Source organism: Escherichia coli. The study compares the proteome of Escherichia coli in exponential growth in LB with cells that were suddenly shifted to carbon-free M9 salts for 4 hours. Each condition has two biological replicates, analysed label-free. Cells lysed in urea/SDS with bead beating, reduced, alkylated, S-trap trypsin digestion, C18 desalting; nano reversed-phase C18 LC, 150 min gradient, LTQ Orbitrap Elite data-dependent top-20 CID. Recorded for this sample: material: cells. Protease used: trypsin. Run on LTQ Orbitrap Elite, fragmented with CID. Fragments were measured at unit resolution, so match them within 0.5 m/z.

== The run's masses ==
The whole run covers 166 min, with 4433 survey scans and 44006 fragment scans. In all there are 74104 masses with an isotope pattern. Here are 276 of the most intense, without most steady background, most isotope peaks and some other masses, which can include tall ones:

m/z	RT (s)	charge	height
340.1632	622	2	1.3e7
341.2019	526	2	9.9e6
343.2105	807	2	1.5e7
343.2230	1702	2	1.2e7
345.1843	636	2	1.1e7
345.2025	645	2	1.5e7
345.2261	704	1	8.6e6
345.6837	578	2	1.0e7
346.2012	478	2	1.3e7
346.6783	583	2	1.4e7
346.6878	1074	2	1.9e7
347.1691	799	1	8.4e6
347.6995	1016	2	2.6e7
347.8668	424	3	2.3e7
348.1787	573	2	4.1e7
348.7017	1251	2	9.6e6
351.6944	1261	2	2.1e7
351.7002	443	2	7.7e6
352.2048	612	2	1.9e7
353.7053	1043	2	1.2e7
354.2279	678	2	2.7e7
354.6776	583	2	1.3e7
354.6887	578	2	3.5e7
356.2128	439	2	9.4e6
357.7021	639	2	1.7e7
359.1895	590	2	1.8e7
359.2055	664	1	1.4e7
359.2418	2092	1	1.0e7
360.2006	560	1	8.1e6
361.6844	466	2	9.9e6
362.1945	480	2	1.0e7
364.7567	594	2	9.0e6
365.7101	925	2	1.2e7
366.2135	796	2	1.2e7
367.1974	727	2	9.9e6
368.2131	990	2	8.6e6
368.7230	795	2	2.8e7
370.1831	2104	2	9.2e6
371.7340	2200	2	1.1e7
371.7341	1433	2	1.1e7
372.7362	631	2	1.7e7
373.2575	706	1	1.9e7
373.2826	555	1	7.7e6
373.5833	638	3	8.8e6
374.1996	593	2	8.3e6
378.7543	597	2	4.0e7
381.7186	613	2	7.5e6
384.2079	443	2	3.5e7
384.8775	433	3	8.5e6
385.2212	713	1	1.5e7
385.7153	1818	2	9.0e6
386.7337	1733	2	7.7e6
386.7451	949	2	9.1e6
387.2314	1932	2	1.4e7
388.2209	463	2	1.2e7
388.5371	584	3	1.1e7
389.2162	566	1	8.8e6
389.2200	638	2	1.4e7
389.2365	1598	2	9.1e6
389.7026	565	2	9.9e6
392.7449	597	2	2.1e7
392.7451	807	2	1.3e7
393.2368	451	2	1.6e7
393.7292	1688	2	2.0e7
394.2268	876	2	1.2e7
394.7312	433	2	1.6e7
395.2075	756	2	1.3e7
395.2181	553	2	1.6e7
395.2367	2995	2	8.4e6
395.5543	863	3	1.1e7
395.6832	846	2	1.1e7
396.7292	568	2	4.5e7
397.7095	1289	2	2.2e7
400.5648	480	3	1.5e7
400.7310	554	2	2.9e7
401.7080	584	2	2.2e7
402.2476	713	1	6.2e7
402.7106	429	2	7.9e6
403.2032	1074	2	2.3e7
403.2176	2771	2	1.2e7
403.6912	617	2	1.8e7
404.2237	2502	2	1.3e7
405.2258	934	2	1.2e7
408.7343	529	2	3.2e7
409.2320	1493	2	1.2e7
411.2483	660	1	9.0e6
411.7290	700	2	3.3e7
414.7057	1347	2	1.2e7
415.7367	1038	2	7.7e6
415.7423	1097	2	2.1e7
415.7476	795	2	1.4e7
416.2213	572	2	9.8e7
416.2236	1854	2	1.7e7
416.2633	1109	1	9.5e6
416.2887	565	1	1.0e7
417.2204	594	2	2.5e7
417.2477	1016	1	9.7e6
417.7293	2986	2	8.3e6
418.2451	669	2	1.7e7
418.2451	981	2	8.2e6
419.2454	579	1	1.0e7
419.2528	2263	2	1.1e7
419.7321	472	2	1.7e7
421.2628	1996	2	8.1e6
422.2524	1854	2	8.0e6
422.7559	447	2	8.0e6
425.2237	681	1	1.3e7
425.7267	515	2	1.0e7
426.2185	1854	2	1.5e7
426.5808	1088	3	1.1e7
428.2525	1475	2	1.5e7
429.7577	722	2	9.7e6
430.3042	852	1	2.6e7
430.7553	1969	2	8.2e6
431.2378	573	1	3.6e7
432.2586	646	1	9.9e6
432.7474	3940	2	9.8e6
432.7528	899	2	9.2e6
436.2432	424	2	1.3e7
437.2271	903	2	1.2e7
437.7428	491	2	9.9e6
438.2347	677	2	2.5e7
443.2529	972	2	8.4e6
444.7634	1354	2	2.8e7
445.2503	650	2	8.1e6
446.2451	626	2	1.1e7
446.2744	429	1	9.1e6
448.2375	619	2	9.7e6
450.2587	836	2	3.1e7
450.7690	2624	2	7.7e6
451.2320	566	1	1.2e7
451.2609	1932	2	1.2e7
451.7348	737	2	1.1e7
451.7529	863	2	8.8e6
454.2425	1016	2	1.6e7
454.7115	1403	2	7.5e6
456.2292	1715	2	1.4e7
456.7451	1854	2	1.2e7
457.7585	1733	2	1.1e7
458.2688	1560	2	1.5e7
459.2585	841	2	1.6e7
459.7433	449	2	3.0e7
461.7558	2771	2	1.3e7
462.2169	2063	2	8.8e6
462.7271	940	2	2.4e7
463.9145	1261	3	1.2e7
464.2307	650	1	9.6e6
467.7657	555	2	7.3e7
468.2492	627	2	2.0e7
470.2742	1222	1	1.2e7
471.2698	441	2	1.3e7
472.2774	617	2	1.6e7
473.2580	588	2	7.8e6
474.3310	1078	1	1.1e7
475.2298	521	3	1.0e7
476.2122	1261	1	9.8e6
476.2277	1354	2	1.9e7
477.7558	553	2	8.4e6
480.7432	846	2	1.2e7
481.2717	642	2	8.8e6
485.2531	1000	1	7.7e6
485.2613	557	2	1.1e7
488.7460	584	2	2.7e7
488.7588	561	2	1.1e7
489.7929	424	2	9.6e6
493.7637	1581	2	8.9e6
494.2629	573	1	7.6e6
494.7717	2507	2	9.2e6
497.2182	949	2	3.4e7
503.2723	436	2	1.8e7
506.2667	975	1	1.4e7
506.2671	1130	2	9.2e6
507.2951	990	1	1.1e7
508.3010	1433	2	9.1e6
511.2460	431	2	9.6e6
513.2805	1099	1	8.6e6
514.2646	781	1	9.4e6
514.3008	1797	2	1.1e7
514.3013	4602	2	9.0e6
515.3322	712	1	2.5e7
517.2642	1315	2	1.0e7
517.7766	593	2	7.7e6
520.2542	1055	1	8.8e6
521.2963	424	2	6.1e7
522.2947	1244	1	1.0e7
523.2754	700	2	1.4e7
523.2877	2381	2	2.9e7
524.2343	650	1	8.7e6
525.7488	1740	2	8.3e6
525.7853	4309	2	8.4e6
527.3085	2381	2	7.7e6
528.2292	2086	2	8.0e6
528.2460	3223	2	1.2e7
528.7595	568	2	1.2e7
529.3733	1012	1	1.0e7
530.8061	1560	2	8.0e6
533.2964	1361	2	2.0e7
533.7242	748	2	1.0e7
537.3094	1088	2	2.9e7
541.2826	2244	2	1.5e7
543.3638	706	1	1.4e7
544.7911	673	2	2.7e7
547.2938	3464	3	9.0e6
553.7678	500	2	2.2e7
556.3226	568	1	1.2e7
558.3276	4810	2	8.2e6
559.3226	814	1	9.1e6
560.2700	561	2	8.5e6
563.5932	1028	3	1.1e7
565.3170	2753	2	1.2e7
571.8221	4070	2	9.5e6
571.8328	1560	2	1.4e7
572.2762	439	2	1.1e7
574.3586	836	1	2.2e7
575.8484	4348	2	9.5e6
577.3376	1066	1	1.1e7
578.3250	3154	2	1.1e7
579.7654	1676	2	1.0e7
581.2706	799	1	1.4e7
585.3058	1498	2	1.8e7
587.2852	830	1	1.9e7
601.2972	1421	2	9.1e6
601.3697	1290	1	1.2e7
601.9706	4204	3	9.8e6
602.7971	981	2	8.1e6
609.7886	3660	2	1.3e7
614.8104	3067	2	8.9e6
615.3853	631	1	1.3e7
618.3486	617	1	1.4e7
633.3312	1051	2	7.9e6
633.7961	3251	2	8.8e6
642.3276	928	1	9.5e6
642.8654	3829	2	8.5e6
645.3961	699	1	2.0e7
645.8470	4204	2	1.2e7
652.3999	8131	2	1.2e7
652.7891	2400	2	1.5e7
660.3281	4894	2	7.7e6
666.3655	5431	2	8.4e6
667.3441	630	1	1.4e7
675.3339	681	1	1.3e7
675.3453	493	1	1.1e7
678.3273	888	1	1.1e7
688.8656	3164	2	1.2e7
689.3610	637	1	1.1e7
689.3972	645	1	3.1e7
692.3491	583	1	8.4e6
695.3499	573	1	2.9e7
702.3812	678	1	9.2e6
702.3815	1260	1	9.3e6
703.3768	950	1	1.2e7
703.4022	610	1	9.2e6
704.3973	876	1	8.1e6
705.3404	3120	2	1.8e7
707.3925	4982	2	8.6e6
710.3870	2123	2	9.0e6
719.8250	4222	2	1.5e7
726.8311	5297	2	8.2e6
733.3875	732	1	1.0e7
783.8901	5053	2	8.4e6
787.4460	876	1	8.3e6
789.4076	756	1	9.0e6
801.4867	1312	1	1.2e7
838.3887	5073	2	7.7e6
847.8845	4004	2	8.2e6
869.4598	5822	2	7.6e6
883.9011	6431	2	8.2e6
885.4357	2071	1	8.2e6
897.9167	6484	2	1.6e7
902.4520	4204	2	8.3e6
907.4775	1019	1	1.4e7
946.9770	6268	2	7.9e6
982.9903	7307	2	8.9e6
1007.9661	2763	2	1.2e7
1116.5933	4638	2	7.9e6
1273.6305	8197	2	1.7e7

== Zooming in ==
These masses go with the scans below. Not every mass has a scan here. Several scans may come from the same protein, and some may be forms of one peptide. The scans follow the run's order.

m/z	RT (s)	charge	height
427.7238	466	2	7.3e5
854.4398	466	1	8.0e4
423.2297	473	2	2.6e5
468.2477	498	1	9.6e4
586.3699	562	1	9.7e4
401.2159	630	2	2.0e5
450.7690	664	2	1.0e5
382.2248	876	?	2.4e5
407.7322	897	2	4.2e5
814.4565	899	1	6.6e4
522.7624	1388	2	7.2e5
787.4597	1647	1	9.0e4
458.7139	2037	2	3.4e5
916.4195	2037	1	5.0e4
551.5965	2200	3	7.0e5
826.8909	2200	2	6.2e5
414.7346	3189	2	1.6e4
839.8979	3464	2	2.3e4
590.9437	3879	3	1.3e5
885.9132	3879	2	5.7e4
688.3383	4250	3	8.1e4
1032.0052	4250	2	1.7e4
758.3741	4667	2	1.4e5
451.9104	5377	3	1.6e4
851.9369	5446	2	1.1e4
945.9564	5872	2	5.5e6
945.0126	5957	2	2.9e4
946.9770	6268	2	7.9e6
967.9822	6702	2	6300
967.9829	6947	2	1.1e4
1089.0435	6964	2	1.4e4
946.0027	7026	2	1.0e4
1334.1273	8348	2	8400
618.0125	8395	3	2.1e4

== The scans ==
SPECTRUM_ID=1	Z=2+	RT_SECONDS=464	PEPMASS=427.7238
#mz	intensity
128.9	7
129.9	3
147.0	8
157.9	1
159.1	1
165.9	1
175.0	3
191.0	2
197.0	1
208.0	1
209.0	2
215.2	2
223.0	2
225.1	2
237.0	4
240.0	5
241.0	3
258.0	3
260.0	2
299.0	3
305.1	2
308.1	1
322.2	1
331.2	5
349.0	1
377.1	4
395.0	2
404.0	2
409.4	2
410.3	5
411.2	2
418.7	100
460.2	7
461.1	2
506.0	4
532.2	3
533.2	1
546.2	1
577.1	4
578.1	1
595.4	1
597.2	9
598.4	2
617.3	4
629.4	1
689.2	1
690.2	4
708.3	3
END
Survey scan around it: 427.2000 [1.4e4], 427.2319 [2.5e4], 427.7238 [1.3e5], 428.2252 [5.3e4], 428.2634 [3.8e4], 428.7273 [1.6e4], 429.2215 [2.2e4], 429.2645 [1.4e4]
Explained peaks: {"147.0": "y_1", "260.0": "y_2", "331.2": "y_3", "460.2": "y_4", "597.2": "y_5", "299.0": "y_5(2+)", "258.0": "b_2", "395.0": "b_3", "128.9": "y_1-H2O", "240.0": "b_2-H2O", "377.1": "b_3-H2O", "506.0": "b_4-H2O", "577.1": "b_5-H2O", "690.2": "b_6-H2O", "418.7": "prec-H2O(2+)", "461.1": "y_4+i", "598.4": "y_5+i"}
Best match: EQHEALK
P(correct): 99%
Other candidates: none close

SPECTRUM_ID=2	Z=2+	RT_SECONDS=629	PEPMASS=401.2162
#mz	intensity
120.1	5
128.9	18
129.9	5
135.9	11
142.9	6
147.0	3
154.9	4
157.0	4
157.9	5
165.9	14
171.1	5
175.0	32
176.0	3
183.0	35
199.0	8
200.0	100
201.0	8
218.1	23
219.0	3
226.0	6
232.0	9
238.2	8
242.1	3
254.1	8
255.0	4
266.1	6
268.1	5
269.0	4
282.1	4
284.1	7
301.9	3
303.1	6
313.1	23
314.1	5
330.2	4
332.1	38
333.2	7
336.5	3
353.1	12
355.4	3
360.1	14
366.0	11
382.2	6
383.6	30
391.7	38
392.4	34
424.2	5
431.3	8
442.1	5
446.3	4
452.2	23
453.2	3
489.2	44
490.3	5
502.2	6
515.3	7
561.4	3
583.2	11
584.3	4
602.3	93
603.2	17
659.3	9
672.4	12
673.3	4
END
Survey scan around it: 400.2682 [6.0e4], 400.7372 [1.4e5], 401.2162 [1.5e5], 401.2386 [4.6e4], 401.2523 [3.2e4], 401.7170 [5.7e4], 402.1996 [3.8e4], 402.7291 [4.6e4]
Explained peaks: {"175.0": "y_1", "232.0": "y_2", "360.1": "y_3", "489.2": "y_4", "602.3": "y_5", "200.0": "b_2", "313.1": "b_3", "442.1": "b_4", "157.0": "y_1-H2O", "183.0": "b_2-NH3", "424.2": "b_4-H2O", "392.4": "prec-H2O(2+)", "490.3": "y_4+i", "603.2": "y_5+i"}
Best match: AQLEQGR
P(correct): 99%
Other candidates: none close

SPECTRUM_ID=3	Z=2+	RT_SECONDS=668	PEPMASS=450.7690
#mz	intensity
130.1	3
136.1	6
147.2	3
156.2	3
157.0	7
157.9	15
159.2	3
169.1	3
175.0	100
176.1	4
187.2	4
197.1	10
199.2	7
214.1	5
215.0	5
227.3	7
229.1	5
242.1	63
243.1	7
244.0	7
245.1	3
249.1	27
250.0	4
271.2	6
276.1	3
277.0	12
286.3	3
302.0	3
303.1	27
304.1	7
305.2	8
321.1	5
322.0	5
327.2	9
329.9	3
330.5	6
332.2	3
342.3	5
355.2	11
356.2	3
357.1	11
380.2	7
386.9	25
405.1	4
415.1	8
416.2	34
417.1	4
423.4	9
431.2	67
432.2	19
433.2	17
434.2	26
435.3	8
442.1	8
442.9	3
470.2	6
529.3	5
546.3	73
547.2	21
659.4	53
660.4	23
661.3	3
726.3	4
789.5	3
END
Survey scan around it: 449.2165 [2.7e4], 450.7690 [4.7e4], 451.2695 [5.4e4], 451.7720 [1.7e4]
Explained peaks: {"175.0": "y_1", "303.1": "y_2", "431.2": "y_3", "546.3": "y_4", "659.4": "y_5", "386.9": "y_6(2+)", "242.1": "b_3", "355.2": "b_4", "470.2": "b_5", "726.3": "b_7", "529.3": "y_4-NH3", "214.1": "a_3", "327.2": "a_4", "356.2": "b_4+i", "432.2": "y_3+i", "547.2": "y_4+i", "660.4": "y_5+i"}
Best match: GAIIDKQR
P(correct): 99%
Other candidates: none close

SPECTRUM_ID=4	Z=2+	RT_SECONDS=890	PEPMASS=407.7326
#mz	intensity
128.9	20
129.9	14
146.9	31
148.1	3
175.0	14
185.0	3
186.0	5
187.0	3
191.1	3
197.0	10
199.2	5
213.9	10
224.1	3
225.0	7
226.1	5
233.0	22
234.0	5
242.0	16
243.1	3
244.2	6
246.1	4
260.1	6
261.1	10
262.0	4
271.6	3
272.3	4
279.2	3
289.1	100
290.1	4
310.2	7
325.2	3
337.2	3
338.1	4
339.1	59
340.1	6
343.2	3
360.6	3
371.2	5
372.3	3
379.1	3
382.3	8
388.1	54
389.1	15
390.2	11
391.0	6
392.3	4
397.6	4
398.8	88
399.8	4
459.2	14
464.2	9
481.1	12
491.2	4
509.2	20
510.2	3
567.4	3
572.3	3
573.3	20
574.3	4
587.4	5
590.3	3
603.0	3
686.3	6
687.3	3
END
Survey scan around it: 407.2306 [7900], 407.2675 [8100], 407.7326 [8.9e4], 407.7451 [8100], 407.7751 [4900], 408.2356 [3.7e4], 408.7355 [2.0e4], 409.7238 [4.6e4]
Explained peaks: {"175.0": "y_1", "289.1": "y_2", "388.1": "y_3", "459.2": "y_4", "573.3": "y_5", "686.3": "y_6", "242.0": "b_2", "371.2": "y_3-NH3", "224.1": "b_2-H2O", "225.0": "b_2-NH3", "338.1": "b_3-H2O", "339.1": "b_3-NH3", "509.2": "b_5-NH3", "213.9": "a_2", "398.8": "prec-H2O(2+)", "389.1": "y_3+i", "510.2": "b_5-NH3+i", "574.3": "y_5+i", "687.3": "y_6+i"}
Best match: QLNAVNR
P(correct): 99%
Other candidates: none close

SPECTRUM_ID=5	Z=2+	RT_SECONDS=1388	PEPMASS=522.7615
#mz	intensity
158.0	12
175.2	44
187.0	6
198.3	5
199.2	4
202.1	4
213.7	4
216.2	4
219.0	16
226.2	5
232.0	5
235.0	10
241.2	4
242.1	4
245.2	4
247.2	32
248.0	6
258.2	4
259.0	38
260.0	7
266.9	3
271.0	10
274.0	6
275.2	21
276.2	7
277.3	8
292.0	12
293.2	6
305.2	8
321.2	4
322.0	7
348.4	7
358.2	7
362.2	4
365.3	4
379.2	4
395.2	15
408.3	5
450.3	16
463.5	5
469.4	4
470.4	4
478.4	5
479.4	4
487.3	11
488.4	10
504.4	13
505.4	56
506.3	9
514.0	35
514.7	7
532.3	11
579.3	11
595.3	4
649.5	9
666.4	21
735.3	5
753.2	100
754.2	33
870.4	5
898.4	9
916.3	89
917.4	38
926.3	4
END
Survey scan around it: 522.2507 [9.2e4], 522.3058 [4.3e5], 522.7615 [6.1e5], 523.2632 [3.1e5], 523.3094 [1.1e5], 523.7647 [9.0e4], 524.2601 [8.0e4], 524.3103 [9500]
Explained peaks: {"175.2": "y_1", "322.0": "y_2", "450.3": "y_3", "579.3": "y_4", "666.4": "y_5", "753.2": "y_6", "916.3": "y_7", "292.0": "b_2", "379.2": "b_3", "595.3": "b_5", "870.4": "b_7", "305.2": "y_2-NH3", "649.5": "y_5-NH3", "735.3": "y_6-H2O", "898.4": "y_7-H2O", "275.2": "b_2-NH3", "362.2": "b_3-NH3", "514.0": "prec-H2O(2+)", "754.2": "y_6+i", "917.4": "y_7+i"}
Best match: KYSSEQFR
P(correct): 99%
Other candidates: none close

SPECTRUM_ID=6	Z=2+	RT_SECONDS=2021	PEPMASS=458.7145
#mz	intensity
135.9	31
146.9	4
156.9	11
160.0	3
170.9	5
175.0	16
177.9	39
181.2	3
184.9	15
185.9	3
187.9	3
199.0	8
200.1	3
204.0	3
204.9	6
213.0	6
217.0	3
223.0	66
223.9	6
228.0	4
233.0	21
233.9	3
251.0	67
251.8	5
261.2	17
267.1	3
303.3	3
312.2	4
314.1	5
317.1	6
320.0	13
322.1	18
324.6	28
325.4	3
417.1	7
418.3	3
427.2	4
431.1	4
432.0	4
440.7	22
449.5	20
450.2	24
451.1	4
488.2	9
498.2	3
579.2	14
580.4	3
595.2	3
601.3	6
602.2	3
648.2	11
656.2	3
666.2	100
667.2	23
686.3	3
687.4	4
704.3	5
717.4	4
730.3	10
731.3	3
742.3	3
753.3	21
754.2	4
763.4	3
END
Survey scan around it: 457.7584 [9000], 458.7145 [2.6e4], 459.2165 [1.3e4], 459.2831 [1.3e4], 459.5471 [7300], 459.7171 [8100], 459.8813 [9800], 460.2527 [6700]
Against scan 5, this peptide measures about 128.09 Da lighter. The peaks in common include scan 5's y_1, y_2, y_3, y_4, y_5 and y_6. Moved by the same mass: that scan's b_3 to 251.0 (b_2 here), b_7 to 742.3 (b_6 here).
Explained peaks: {"175.0": "y_1", "322.1": "y_2", "450.2": "y_3", "579.2": "y_4", "666.2": "y_5", "753.3": "y_6", "251.0": "b_2", "595.2": "b_5", "742.3": "b_6", "156.9": "y_1-H2O", "648.2": "y_5-H2O", "324.6": "y_5-H2O(2+)", "233.0": "b_2-H2O", "320.0": "b_3-H2O", "223.0": "a_2", "449.5": "prec-H2O(2+)", "451.1": "y_3+i", "580.4": "y_4+i", "667.2": "y_5+i", "754.2": "y_6+i"}
Best match: YSSEQFR
P(correct): 99%
Other candidates: none close

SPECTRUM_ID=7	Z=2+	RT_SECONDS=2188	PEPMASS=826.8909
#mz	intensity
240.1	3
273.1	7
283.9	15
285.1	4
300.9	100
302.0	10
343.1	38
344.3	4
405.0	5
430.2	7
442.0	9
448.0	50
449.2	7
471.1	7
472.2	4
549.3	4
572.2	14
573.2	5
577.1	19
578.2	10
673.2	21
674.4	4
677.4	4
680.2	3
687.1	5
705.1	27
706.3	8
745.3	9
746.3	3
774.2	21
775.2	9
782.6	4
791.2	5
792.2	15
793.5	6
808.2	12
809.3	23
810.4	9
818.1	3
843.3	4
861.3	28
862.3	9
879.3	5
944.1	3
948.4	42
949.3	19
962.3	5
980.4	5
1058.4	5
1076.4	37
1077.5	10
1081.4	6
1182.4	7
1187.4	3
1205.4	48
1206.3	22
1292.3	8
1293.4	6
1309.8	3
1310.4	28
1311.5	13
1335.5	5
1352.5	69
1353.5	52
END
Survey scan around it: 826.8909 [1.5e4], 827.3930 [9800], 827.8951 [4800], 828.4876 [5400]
Explained peaks: {"343.1": "y_3", "471.1": "y_4", "572.2": "y_5", "673.2": "y_6", "861.3": "y_8", "948.4": "y_9", "1076.4": "y_10", "1205.4": "y_11", "1352.5": "y_12", "745.3": "y_13(2+)", "300.9": "b_2", "448.0": "b_3", "577.1": "b_4", "705.1": "b_5", "792.2": "b_6", "879.3": "b_7", "1081.4": "b_9", "1182.4": "b_10", "1310.4": "b_11", "843.3": "y_8-H2O", "1058.4": "y_10-H2O", "1187.4": "y_11-H2O", "1335.5": "y_12-NH3", "687.1": "b_5-H2O", "962.3": "b_8-H2O", "273.1": "a_2", "774.2": "b_6-H2O or y_7", "449.2": "b_3+i", "573.2": "y_5+i", "706.3": "b_5+i", "862.3": "y_8+i", "949.3": "y_9+i", "1077.5": "y_10+i", "1206.3": "y_11+i", "1311.5": "b_11+i", "1353.5": "y_12+i"}
Best match: YHFEQSSTTTQPAR
P(correct): 99%
Other candidates: none close

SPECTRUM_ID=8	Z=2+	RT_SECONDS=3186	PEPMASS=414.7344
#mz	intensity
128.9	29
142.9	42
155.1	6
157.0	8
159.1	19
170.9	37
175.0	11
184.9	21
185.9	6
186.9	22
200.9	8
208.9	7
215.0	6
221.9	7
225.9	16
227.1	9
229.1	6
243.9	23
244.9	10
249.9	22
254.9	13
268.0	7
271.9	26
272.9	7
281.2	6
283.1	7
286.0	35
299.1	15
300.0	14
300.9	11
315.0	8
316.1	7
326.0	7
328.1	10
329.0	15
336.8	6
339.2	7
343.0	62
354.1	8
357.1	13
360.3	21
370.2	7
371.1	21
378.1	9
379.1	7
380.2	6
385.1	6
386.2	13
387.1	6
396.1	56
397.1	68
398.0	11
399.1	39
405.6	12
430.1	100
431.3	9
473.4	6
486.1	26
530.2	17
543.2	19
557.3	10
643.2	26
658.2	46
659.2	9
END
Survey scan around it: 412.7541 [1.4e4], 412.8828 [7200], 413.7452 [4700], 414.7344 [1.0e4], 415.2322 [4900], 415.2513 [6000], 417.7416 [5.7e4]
Explained peaks: {"175.0": "y_1", "271.9": "y_2", "343.0": "y_3", "430.1": "y_4", "543.2": "y_5", "658.2": "y_6", "386.2": "y_7(2+)", "170.9": "b_2", "286.0": "b_3", "399.1": "b_4", "486.1": "b_5", "557.3": "b_6", "157.0": "y_1-H2O", "326.0": "y_3-NH3", "268.0": "b_3-H2O", "142.9": "a_2", "371.1": "a_4", "405.6": "prec-H2O(2+)", "431.3": "y_4+i", "659.2": "y_6+i"}
Best match: GIDISAPR
P(correct): 99%
Other candidates: none close

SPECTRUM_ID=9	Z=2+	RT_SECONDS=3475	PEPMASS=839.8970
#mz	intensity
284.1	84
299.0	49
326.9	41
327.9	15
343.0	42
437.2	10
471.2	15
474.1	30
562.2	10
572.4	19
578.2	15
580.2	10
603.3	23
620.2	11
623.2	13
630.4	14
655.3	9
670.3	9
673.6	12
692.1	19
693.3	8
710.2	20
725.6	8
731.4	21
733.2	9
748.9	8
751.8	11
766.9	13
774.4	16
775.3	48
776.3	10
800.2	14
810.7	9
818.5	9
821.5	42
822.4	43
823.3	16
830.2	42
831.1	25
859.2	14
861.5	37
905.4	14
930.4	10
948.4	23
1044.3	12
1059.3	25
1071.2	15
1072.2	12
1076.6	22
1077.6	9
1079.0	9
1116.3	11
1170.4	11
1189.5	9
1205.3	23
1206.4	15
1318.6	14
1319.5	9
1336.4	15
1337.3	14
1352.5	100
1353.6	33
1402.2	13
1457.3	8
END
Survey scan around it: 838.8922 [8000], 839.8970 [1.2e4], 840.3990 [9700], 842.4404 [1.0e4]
Compared with scan 7, this peptide measures about 26.01 Da heavier. Recurring here: that scan's y_3, y_4, y_5, y_8, y_9, y_10, y_11 and y_12. Shifted by that mass: that scan's b_2 to 326.9, b_3 to 474.1, b_4 to 603.3, b_5 to 731.4, b_6 to 818.5.
Explained peaks: {"343.0": "y_3", "471.2": "y_4", "572.4": "y_5", "774.4": "y_7", "861.5": "y_8", "948.4": "y_9", "1076.6": "y_10", "1205.3": "y_11", "1352.5": "y_12", "326.9": "b_2", "474.1": "b_3", "603.3": "b_4", "731.4": "b_5", "818.5": "b_6", "905.4": "b_7", "1336.4": "b_11", "655.3": "y_6-H2O", "930.4": "y_9-H2O", "800.2": "b_6-H2O", "1318.6": "b_11-H2O", "299.0": "a_2", "1077.6": "y_10+i", "1206.4": "y_11+i", "1337.3": "b_11+i", "1353.6": "y_12+i"}
Best match: (+26.02)-YHFEQSSTTTQPAR
P(correct): 80%
Other candidates: something else - 20%

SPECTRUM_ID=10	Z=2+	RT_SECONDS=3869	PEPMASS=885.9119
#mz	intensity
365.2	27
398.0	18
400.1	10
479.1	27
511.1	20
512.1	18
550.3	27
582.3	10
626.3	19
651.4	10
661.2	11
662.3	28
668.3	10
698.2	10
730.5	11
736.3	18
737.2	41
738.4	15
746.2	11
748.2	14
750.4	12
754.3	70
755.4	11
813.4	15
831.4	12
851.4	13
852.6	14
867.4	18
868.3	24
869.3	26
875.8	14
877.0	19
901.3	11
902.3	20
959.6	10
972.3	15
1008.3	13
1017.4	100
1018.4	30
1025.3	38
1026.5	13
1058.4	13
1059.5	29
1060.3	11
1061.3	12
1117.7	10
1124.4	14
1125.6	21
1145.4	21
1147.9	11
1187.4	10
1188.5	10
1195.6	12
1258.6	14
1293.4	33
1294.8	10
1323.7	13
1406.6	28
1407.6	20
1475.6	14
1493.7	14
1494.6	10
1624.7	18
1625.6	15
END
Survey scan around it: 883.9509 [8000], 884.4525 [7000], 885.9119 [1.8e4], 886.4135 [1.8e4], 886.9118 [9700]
Explained peaks: {"365.2": "y_3", "479.1": "y_4", "626.3": "y_5", "754.3": "y_6", "869.3": "y_7", "1025.3": "y_8", "1124.4": "y_9", "1195.6": "y_10", "662.3": "y_11(2+)", "746.2": "b_8", "902.3": "b_9", "1017.4": "b_10", "1145.4": "b_11", "1406.6": "b_13", "1493.7": "b_14", "1624.7": "b_15", "736.3": "y_6-H2O", "737.2": "y_6-NH3", "1475.6": "b_14-H2O", "877.0": "prec-H2O(2+)", "738.4": "y_6-NH3+i", "755.4": "y_6+i", "1018.4": "b_10+i", "1407.6": "b_13+i", "1494.6": "b_14+i", "1625.6": "b_15+i"}
Best match: SGSTDQAVRDQFNSMK
P(correct): 99%
Other candidates: none close

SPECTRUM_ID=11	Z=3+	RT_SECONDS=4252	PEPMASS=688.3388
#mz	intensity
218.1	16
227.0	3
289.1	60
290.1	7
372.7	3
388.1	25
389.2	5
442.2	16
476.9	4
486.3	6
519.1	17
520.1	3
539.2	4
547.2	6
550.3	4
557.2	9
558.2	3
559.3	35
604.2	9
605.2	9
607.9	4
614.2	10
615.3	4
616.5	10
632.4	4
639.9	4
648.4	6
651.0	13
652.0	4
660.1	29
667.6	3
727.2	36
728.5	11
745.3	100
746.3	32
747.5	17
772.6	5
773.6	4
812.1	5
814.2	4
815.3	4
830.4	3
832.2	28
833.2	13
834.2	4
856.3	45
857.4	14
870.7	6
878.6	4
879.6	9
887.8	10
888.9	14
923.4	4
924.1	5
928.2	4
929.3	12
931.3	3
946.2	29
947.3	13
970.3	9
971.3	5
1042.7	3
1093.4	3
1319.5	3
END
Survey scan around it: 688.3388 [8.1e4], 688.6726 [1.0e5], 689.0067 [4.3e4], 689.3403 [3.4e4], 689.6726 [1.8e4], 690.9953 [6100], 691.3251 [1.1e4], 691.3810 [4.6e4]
Explained peaks: {"218.1": "y_2", "289.1": "y_3", "388.1": "y_4", "519.1": "y_5", "745.3": "y_7", "832.2": "y_8", "946.2": "y_9", "1093.4": "y_10", "547.2": "y_10(2+)", "604.2": "y_11(2+)", "442.2": "b_4", "557.2": "b_5", "614.2": "b_6", "727.2": "b_7", "856.3": "b_8", "970.3": "b_9", "559.3": "b_10(2+)", "616.5": "b_11(2+)", "887.8": "b_16(2+)", "923.4": "b_17(2+)", "814.2": "y_8-H2O", "929.3": "y_9-NH3", "539.2": "b_5-H2O", "389.2": "y_4+i", "520.1": "y_5+i", "558.2": "b_5+i", "615.3": "b_6+i", "746.3": "y_7+i", "833.2": "y_8+i", "857.4": "b_8+i", "947.3": "y_9+i", "971.3": "b_9+i"}
Best match: RATIDGLENM(+15.99)NSPEMVAAK
P(correct): 99%
Other candidates: none close

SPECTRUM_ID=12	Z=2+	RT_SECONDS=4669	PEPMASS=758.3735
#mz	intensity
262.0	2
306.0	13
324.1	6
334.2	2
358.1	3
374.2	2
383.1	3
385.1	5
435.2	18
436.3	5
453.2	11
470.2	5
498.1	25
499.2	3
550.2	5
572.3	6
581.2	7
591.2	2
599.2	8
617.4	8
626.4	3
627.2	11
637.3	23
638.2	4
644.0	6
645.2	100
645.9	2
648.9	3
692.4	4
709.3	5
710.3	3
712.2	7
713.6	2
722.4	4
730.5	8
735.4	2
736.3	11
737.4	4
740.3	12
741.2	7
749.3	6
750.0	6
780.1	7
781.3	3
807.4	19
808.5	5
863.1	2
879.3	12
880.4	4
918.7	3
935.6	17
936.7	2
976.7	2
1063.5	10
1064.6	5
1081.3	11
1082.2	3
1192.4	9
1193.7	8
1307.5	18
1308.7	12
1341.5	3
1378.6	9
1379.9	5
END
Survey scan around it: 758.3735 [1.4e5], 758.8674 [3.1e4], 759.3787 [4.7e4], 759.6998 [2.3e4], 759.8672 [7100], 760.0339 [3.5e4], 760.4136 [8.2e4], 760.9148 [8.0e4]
Explained peaks: {"435.2": "y_3", "550.2": "y_4", "637.3": "y_5", "736.3": "y_6", "807.4": "y_7", "1063.5": "y_9", "1192.4": "y_10", "1307.5": "y_11", "1378.6": "y_12", "324.1": "b_3", "453.2": "b_4", "581.2": "b_5", "709.3": "b_6", "780.1": "b_7", "879.3": "b_8", "1081.3": "b_10", "1341.5": "b_12", "645.2": "y_11-H2O(2+)", "306.0": "b_3-H2O", "749.3": "prec-H2O(2+)", "436.3": "y_3+i", "638.2": "y_5+i", "737.4": "y_6+i", "781.3": "b_7+i", "808.5": "y_7+i", "880.4": "b_8+i", "1064.6": "y_9+i", "1082.2": "b_10+i", "1308.7": "y_11+i"}
Best match: HADEQQAVSDFIR
P(correct): 90%
Other candidates: none close

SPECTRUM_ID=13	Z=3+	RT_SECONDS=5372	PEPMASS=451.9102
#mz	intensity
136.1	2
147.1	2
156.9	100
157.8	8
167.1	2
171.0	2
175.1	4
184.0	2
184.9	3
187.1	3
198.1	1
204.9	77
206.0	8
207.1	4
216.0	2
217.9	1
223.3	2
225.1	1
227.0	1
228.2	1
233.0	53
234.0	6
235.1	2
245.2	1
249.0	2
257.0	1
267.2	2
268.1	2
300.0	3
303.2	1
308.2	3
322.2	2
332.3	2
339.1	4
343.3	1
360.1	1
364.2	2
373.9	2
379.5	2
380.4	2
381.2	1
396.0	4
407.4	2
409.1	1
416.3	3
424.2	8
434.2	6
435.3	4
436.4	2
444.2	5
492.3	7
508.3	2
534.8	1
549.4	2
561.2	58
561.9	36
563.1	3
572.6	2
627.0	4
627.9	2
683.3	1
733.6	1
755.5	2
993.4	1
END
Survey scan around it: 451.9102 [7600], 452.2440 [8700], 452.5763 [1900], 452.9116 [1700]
Explained peaks: {"561.2": "y_10(2+)", "627.0": "y_11(2+)", "233.0": "b_2", "396.0": "b_3", "204.9": "a_2"}
Best match: TMYAEADKLLAK
P(correct): 99%
Other candidates: none close

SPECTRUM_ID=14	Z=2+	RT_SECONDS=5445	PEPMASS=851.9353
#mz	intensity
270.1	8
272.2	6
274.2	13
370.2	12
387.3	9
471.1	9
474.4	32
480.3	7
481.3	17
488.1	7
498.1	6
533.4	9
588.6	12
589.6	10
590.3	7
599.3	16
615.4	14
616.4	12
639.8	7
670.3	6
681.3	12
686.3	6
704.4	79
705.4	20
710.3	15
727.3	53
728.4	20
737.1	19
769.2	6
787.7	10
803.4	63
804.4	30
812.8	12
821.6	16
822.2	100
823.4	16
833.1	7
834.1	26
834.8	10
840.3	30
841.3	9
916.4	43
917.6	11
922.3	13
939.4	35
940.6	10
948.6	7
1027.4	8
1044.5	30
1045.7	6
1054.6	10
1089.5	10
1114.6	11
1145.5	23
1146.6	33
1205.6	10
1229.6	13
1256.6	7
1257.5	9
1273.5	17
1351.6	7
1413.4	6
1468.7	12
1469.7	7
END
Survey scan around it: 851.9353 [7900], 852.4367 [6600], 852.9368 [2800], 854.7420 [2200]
Explained peaks: {"274.2": "y_2", "387.3": "y_3", "474.4": "y_4", "704.4": "y_6", "803.4": "y_7", "916.4": "y_8", "1045.7": "y_9", "1205.6": "y_10", "370.2": "b_4", "498.1": "b_5", "1114.6": "b_10", "1229.6": "b_11", "686.3": "y_6-H2O", "480.3": "b_5-H2O", "481.3": "b_5-NH3", "769.2": "b_7-H2O", "705.4": "y_6+i", "804.4": "y_7+i", "917.6": "y_8+i"}
Best match: LGAQQC(+57.02)Q(+0.98)LVDDSLVR
P(correct): 80%
Other candidates: LGAQQC(+57.02)QLVDDSLVR as its M+1 isotope - 5%; something else - 15%
Deamidation and a 13C precursor both add about 1 Da.

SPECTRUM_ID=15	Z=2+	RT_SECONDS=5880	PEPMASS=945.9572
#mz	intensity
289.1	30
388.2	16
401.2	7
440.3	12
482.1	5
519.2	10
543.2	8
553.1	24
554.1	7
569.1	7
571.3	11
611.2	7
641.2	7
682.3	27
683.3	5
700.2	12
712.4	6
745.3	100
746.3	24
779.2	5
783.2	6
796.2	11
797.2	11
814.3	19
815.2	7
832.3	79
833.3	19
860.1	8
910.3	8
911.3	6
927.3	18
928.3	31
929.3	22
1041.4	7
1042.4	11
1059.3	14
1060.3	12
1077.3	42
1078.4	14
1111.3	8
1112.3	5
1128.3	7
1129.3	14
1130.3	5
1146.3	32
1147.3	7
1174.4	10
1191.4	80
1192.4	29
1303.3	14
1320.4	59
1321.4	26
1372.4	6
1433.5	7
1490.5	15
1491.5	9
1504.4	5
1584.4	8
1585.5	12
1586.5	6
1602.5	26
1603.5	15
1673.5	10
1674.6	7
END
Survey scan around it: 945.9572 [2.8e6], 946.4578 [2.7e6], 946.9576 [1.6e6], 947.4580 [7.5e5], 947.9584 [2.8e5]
Compared with scan 11, this peptide measures about 172.09 Da lighter. The peaks in common include that scan's y_3, y_4, y_5, y_7 and y_8.
Explained peaks: {"289.1": "y_3", "388.2": "y_4", "519.2": "y_5", "745.3": "y_7", "832.3": "y_8", "1077.3": "y_10", "1191.4": "y_11", "1320.4": "y_12", "1433.5": "y_13", "1490.5": "y_14", "910.3": "y_17(2+)", "401.2": "b_4", "571.3": "b_6", "700.2": "b_7", "814.3": "b_8", "1059.3": "b_10", "1146.3": "b_11", "1372.4": "b_13", "1602.5": "b_15", "1673.5": "b_16", "1174.4": "y_11-NH3", "1303.3": "y_12-NH3", "553.1": "b_6-H2O", "682.3": "b_7-H2O", "796.2": "b_8-H2O", "927.3": "b_9-H2O", "1041.4": "b_10-H2O", "1042.4": "b_10-NH3", "1128.3": "b_11-H2O", "1129.3": "b_11-NH3", "1585.5": "b_15-NH3", "543.2": "a_6", "928.3": "b_9-NH3 or y_9-H2O", "683.3": "b_7-H2O+i", "746.3": "y_7+i", "833.3": "y_8+i", "1078.4": "y_10+i", "1130.3": "b_11-NH3+i", "1147.3": "b_11+i", "1192.4": "y_11+i", "1321.4": "y_12+i", "1491.5": "y_14+i", "1586.5": "b_15-NH3+i", "1603.5": "b_15+i", "1674.6": "b_16+i"}
Best match: ATIDGLENMNSPEMVAAK
P(correct): 99%
Other candidates: none close

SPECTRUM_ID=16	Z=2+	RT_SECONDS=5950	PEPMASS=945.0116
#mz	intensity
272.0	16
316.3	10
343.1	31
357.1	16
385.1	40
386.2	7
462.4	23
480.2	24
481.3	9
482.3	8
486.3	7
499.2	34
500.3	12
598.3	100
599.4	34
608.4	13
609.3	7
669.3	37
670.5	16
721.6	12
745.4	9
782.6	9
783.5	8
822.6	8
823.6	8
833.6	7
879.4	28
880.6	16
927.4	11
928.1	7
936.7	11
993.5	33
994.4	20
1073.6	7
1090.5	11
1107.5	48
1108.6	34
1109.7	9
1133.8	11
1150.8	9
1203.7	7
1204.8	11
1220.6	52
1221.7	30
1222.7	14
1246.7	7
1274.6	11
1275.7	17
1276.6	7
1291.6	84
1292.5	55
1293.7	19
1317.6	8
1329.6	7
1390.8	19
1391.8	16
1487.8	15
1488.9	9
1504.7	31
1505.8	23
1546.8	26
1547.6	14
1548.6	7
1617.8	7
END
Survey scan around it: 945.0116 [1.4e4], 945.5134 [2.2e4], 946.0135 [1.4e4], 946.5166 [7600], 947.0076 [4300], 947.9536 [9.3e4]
Explained peaks: {"343.1": "y_3", "480.2": "y_4", "608.4": "y_5", "721.6": "y_6", "879.4": "y_8", "993.5": "y_9", "1107.5": "y_10", "1220.6": "y_11", "1291.6": "y_12", "1390.8": "y_13", "1504.7": "y_14", "1617.8": "y_15", "272.0": "b_2", "385.1": "b_3", "499.2": "b_4", "598.3": "b_5", "669.3": "b_6", "1546.8": "b_14", "1090.5": "y_10-NH3", "1203.7": "y_11-NH3", "1274.6": "y_12-NH3", "357.1": "a_3", "386.2": "b_3+i", "481.3": "y_4+i", "500.3": "b_4+i", "599.4": "b_5+i", "670.5": "b_6+i", "880.6": "y_8+i", "994.4": "y_9+i", "1108.6": "y_10+i", "1221.7": "y_11+i", "1292.5": "y_12+i", "1391.8": "y_13+i", "1505.8": "y_14+i"}
Best match: (+26.02)-NMINVALNNGTLQHPVK
P(correct): 90%
Other candidates: none close

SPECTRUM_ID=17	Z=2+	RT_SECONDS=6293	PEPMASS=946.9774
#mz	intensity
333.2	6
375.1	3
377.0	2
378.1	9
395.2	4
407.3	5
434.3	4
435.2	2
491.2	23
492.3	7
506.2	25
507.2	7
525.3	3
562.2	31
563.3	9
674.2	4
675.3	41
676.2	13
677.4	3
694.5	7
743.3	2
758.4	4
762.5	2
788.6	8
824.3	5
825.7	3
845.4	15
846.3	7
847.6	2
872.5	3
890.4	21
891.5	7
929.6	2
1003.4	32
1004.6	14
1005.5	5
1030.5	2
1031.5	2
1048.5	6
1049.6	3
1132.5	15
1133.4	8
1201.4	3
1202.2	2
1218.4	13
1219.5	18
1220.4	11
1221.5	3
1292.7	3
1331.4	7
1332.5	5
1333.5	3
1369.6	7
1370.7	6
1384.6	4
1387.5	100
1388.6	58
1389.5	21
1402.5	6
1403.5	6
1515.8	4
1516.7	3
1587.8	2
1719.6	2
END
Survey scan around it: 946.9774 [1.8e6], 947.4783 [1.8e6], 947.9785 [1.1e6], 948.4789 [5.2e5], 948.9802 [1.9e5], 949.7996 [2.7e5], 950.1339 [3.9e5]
Explained peaks: {"377.0": "y_3", "491.2": "y_5", "562.2": "y_6", "675.3": "y_7", "845.4": "y_9", "1003.4": "y_11", "1132.5": "y_12", "1219.5": "y_13", "1387.5": "y_15", "694.5": "y_15(2+)", "758.4": "y_16(2+)", "378.1": "b_3", "506.2": "b_4", "674.2": "b_6", "890.4": "b_8", "1048.5": "b_10", "1218.4": "b_12", "1402.5": "b_14", "1587.8": "b_17", "1369.6": "y_15-H2O", "743.3": "b_7-H2O", "1030.5": "b_10-H2O", "1384.6": "b_14-H2O", "492.3": "y_5+i", "507.2": "b_4+i", "563.3": "y_6+i", "676.2": "y_7+i", "846.3": "y_9+i", "891.5": "b_8+i", "1004.6": "y_11+i", "1049.6": "b_10+i", "1133.4": "y_12+i", "1220.4": "y_13+i", "1370.7": "y_15-H2O+i", "1388.6": "y_15+i", "1403.5": "b_14+i"}
Best match: VFMQPASEGTGIIAGGAMR
P(correct): 99%
Other candidates: none close

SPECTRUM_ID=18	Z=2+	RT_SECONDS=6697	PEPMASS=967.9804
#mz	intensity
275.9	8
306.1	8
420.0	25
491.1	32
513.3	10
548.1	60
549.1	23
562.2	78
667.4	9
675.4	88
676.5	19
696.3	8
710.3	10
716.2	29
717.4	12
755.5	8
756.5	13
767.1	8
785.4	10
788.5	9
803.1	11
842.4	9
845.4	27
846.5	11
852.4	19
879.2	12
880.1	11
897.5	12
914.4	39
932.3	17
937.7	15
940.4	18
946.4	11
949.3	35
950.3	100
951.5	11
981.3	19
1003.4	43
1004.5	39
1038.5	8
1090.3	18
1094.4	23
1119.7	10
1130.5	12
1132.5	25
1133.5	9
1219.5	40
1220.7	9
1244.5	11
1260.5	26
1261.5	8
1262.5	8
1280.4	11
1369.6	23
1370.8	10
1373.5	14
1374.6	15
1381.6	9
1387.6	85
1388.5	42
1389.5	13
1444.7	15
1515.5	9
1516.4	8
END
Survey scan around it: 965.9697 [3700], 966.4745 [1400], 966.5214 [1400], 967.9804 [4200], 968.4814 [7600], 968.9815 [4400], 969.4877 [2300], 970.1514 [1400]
Relative to scan 17, this peptide measures about 42.01 Da heavier. Recurring here: scan 17's y_5, y_6, y_7, y_9, y_11, y_12, y_13 and y_15. Shifted by that mass: scan 17's b_3 to 420.0, b_4 to 548.1, b_6 to 716.2, b_8 to 932.3, b_10 to 1090.3.
Explained peaks: {"306.1": "y_2", "491.1": "y_5", "562.2": "y_6", "675.4": "y_7", "788.5": "y_8", "845.4": "y_9", "946.4": "y_10", "1003.4": "y_11", "1132.5": "y_12", "1219.5": "y_13", "1387.6": "y_15", "1515.5": "y_16", "420.0": "b_3", "548.1": "b_4", "716.2": "b_6", "803.1": "b_7", "932.3": "b_8", "1090.3": "b_10", "1260.5": "b_12", "1373.5": "b_13", "1444.7": "b_14", "1369.6": "y_15-H2O", "914.4": "b_8-H2O", "1130.5": "b_11-NH3", "549.1": "b_4+i", "676.5": "y_7+i", "717.4": "b_6+i", "846.5": "y_9+i", "1133.5": "y_12+i", "1220.7": "y_13+i", "1261.5": "b_12+i", "1370.8": "y_15-H2O+i", "1374.6": "b_13+i", "1388.5": "y_15+i", "1516.4": "y_16+i"}
Best match: (+26.02)-VFM(+15.99)QPASEGTGIIAGGAMR
P(correct): 90%
Other candidates: none close

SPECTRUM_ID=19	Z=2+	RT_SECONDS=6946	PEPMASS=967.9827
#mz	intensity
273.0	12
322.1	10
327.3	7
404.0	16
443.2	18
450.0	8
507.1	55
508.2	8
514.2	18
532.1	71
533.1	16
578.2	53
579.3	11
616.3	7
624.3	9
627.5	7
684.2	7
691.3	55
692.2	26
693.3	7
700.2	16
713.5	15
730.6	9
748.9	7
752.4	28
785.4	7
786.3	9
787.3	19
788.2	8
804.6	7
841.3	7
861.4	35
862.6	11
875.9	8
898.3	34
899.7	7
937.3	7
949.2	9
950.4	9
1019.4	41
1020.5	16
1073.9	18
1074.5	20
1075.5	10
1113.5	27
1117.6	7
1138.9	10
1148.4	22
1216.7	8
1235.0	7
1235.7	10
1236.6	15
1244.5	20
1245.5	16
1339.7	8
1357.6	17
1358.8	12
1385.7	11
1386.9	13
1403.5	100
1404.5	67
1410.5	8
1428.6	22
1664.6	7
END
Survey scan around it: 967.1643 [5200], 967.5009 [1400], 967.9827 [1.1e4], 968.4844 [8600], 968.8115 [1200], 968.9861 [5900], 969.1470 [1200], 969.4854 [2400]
Explained peaks: {"322.1": "y_2", "450.0": "y_4", "507.1": "y_5", "578.2": "y_6", "691.3": "y_7", "861.4": "y_9", "1019.4": "y_11", "1148.4": "y_12", "1403.5": "y_15", "273.0": "b_2", "404.0": "b_3", "532.1": "b_4", "700.2": "b_6", "787.3": "b_7", "1074.5": "b_10", "1244.5": "b_12", "1357.6": "b_13", "1428.6": "b_14", "786.3": "y_8-H2O", "514.2": "b_4-H2O", "898.3": "b_8-H2O", "1113.5": "b_11-H2O", "1339.7": "b_13-H2O", "1410.5": "b_14-H2O", "508.2": "y_5+i", "533.1": "b_4+i", "579.3": "y_6+i", "692.2": "y_7+i", "788.2": "b_7+i", "862.6": "y_9+i", "1020.5": "y_11+i", "1075.5": "b_10+i", "1245.5": "b_12+i", "1358.8": "b_13+i", "1404.5": "y_15+i"}
Best match: (+26.02)-VFMQPASEGTGIIAGGAM(+15.99)R
P(correct): 90%
Other candidates: none close

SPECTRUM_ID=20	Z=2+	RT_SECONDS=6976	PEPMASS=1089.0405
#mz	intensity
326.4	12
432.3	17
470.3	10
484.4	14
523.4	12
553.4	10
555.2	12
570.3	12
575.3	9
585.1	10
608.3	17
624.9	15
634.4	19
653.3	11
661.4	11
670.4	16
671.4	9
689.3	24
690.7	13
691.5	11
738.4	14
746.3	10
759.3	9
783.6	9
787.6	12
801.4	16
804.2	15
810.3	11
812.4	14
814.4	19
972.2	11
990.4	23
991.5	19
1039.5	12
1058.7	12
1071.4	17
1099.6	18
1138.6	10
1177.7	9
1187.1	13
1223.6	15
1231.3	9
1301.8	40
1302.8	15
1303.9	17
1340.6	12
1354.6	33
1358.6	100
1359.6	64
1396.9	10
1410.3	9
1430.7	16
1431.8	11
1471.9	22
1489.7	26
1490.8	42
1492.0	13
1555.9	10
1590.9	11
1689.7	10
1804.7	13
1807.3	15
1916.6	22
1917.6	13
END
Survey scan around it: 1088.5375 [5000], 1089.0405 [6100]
Explained peaks: {"432.3": "y_4", "689.3": "y_6", "804.2": "y_7", "990.4": "y_8", "1301.8": "y_11", "1358.6": "y_12", "1489.7": "y_13", "1689.7": "y_15", "1804.7": "y_16", "972.2": "b_10", "1340.6": "y_12-H2O", "470.3": "b_5-NH3", "570.3": "b_6-H2O", "670.4": "b_7-NH3", "801.4": "b_8-NH3", "1354.6": "b_13-H2O", "1302.8": "y_11+i", "1359.6": "y_12+i"}
Best match: ANSVDTVMGPLTWDEKGDLK as its M+1 isotope
P(correct): 99%
Other candidates: none close

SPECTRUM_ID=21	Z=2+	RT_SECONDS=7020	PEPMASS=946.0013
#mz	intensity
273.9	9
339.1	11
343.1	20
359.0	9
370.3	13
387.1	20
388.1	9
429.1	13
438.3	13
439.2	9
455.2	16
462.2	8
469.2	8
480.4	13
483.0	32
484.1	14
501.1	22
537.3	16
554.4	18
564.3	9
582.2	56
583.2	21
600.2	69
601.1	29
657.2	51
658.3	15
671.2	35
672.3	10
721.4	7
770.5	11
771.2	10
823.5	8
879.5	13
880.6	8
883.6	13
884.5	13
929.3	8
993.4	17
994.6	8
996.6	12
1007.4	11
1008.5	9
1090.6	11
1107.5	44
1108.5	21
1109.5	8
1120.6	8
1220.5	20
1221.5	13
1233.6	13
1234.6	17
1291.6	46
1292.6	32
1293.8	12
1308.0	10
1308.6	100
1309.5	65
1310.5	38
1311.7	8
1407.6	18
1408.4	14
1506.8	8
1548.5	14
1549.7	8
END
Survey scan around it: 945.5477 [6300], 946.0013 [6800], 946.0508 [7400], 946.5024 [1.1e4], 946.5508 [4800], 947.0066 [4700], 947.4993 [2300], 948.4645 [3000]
Relative to scan 16, the neutral mass is about 1.98 Da heavier. Shared peaks include scan 16's y_3, y_6, y_8, y_9, y_10, y_11 and y_12.
Explained peaks: {"343.1": "y_3", "721.4": "y_6", "879.5": "y_8", "993.4": "y_9", "1107.5": "y_10", "554.4": "y_10(2+)", "1220.5": "y_11", "1291.6": "y_12", "273.9": "b_2", "387.1": "b_3", "501.1": "b_4", "600.2": "b_5", "671.2": "b_6", "1548.5": "b_14", "823.5": "b_15(2+)", "462.2": "y_4-H2O", "483.0": "b_4-H2O", "582.2": "b_5-H2O", "359.0": "a_3", "601.1": "b_5+i", "672.3": "b_6+i", "880.6": "y_8+i", "994.6": "y_9+i", "1108.5": "y_10+i", "1221.5": "y_11+i", "1292.6": "y_12+i"}
Best match: (+27.99)-NMINVALNNGTLQHPVK
P(correct): 60%
Other candidates: something else - 40%

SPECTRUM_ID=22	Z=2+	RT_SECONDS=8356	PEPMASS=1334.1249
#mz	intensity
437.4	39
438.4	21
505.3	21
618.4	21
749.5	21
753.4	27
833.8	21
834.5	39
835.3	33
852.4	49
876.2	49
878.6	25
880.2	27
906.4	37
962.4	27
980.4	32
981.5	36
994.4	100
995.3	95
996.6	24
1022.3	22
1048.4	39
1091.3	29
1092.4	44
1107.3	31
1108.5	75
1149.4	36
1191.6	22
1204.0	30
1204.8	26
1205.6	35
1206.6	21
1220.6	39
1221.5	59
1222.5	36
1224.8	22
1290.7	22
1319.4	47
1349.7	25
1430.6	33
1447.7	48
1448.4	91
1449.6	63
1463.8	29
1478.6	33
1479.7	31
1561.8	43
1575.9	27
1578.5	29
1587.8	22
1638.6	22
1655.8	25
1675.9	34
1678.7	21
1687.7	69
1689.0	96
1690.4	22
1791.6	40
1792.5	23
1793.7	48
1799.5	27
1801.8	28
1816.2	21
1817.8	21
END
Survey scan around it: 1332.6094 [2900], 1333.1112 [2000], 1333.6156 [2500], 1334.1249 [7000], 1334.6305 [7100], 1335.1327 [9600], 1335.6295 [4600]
Explained peaks: {"505.3": "y_5", "834.5": "y_8", "994.4": "y_9", "1107.3": "y_10", "1319.4": "y_12", "1447.7": "y_13", "1575.9": "y_15", "1791.6": "y_17", "876.2": "b_8", "1092.4": "b_10", "1149.4": "b_11", "1655.8": "b_16-H2O", "618.4": "y_6 or b_6", "1220.6": "y_11 or b_12", "1792.5": "y_17+i"}
Best match: AAAWFAEEDTGAQVLLC(+57.02)SEIGSEGR
P(correct): 90%
Other candidates: none close

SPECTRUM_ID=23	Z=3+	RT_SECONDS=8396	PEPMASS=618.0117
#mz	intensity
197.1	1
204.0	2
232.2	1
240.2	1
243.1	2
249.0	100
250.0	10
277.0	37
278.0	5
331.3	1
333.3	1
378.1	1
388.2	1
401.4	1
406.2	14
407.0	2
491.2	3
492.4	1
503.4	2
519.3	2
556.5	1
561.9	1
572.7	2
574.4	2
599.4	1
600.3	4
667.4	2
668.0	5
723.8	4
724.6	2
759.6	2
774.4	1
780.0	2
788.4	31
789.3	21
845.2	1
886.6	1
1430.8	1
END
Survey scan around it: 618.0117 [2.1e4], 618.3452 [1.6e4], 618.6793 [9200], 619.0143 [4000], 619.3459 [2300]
Explained peaks: {"667.4": "y_12(2+)", "723.8": "y_13(2+)", "788.4": "y_14(2+)", "277.0": "b_2", "406.2": "b_3", "519.3": "b_4", "249.0": "a_2", "491.2": "a_4", "407.0": "b_3+i"}
Best match: YIELPDAYKSVIEALK
P(correct): 90%
Other candidates: none close

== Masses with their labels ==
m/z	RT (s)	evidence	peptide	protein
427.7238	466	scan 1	EQHEALK	rapA
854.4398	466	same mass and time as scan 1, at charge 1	EQHEALK	rapA
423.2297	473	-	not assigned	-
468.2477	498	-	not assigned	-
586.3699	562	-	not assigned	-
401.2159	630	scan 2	AQLEQGR	rapA
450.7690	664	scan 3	GAIIDKQR	ung
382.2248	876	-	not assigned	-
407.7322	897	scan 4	QLNAVNR	rapA
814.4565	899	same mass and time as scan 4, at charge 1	QLNAVNR	rapA
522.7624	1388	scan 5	KYSSEQFR	rapA
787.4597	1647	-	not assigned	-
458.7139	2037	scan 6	YSSEQFR	rapA
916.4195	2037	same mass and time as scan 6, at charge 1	YSSEQFR	rapA
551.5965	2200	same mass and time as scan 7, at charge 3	YHFEQSSTTTQPAR	cydA
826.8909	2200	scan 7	YHFEQSSTTTQPAR	cydA
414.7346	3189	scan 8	GIDISAPR	ygeR
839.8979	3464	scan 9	(+26.02)-YHFEQSSTTTQPAR (uncertain)	cydA, if the peptide is right
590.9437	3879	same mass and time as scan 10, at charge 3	SGSTDQAVRDQFNSMK	cydA
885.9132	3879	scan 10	SGSTDQAVRDQFNSMK	cydA
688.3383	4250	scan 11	RATIDGLENM(+15.99)NSPEMVAAK	rpsE
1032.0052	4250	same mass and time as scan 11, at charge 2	RATIDGLENM(+15.99)NSPEMVAAK	rpsE
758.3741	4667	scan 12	HADEQQAVSDFIR	rbsA1 (or a close relative)
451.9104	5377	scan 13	TMYAEADKLLAK	rbsA1 (or a close relative)
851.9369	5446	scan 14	LGAQQC(+57.02)Q(+0.98)LVDDSLVR (uncertain)	pyrG
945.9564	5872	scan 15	ATIDGLENMNSPEMVAAK	rpsE
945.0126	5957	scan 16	(+26.02)-NMINVALNNGTLQHPVK	rpsE
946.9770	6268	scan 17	VFMQPASEGTGIIAGGAMR	rpsE
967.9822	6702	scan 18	(+26.02)-VFM(+15.99)QPASEGTGIIAGGAMR	rpsE
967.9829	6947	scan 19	(+26.02)-VFMQPASEGTGIIAGGAM(+15.99)R	rpsE
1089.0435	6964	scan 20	ANSVDTVMGPLTWDEKGDLK as its M+1 isotope	livJ
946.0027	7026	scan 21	(+27.99)-NMINVALNNGTLQHPVK (uncertain)	rpsE, if the peptide is right
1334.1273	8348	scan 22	AAAWFAEEDTGAQVLLC(+57.02)SEIGSEGR	rapA
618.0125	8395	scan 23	YIELPDAYKSVIEALK	pyrG

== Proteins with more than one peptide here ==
- Scans 1, 2, 4, 5, 6 and 22: 6 peptides of RNA polymerase-associated protein RapA (rapA, P60241). These scans cover residues 134-141, 546-570, 672-685 and 864-870 of its 968 residues.
- Scans 7 and 10: 2 peptides of Cytochrome bd-I ubiquinol oxidase subunit 1 (cydA, P0ABJ9). These scans cover residues 333-348 and 509-522 of its 522 residues. Scan 9 may belong here too.
- Scans 11, 15, 16, 17, 18 and 19: 4 peptides of Small ribosomal subunit protein uS5 (rpsE, P0A7W3). These scans cover residues 70-86, 94-112 and 138-156 of its 167 residues. Scan 21 may belong here too.
- Scans 12 and 13: 2 peptides of Ribose import ATP-binding protein RbsA 1 (rbsA1, Q8XAW7). These scans cover residues 117-128 and 368-380 of its 501 residues. Each could also come from a close relative.
- Scans 14 and 23: 2 peptides of CTP synthase (pyrG, P0A7E7). These scans cover residues 298-313 and 441-455 of its 545 residues.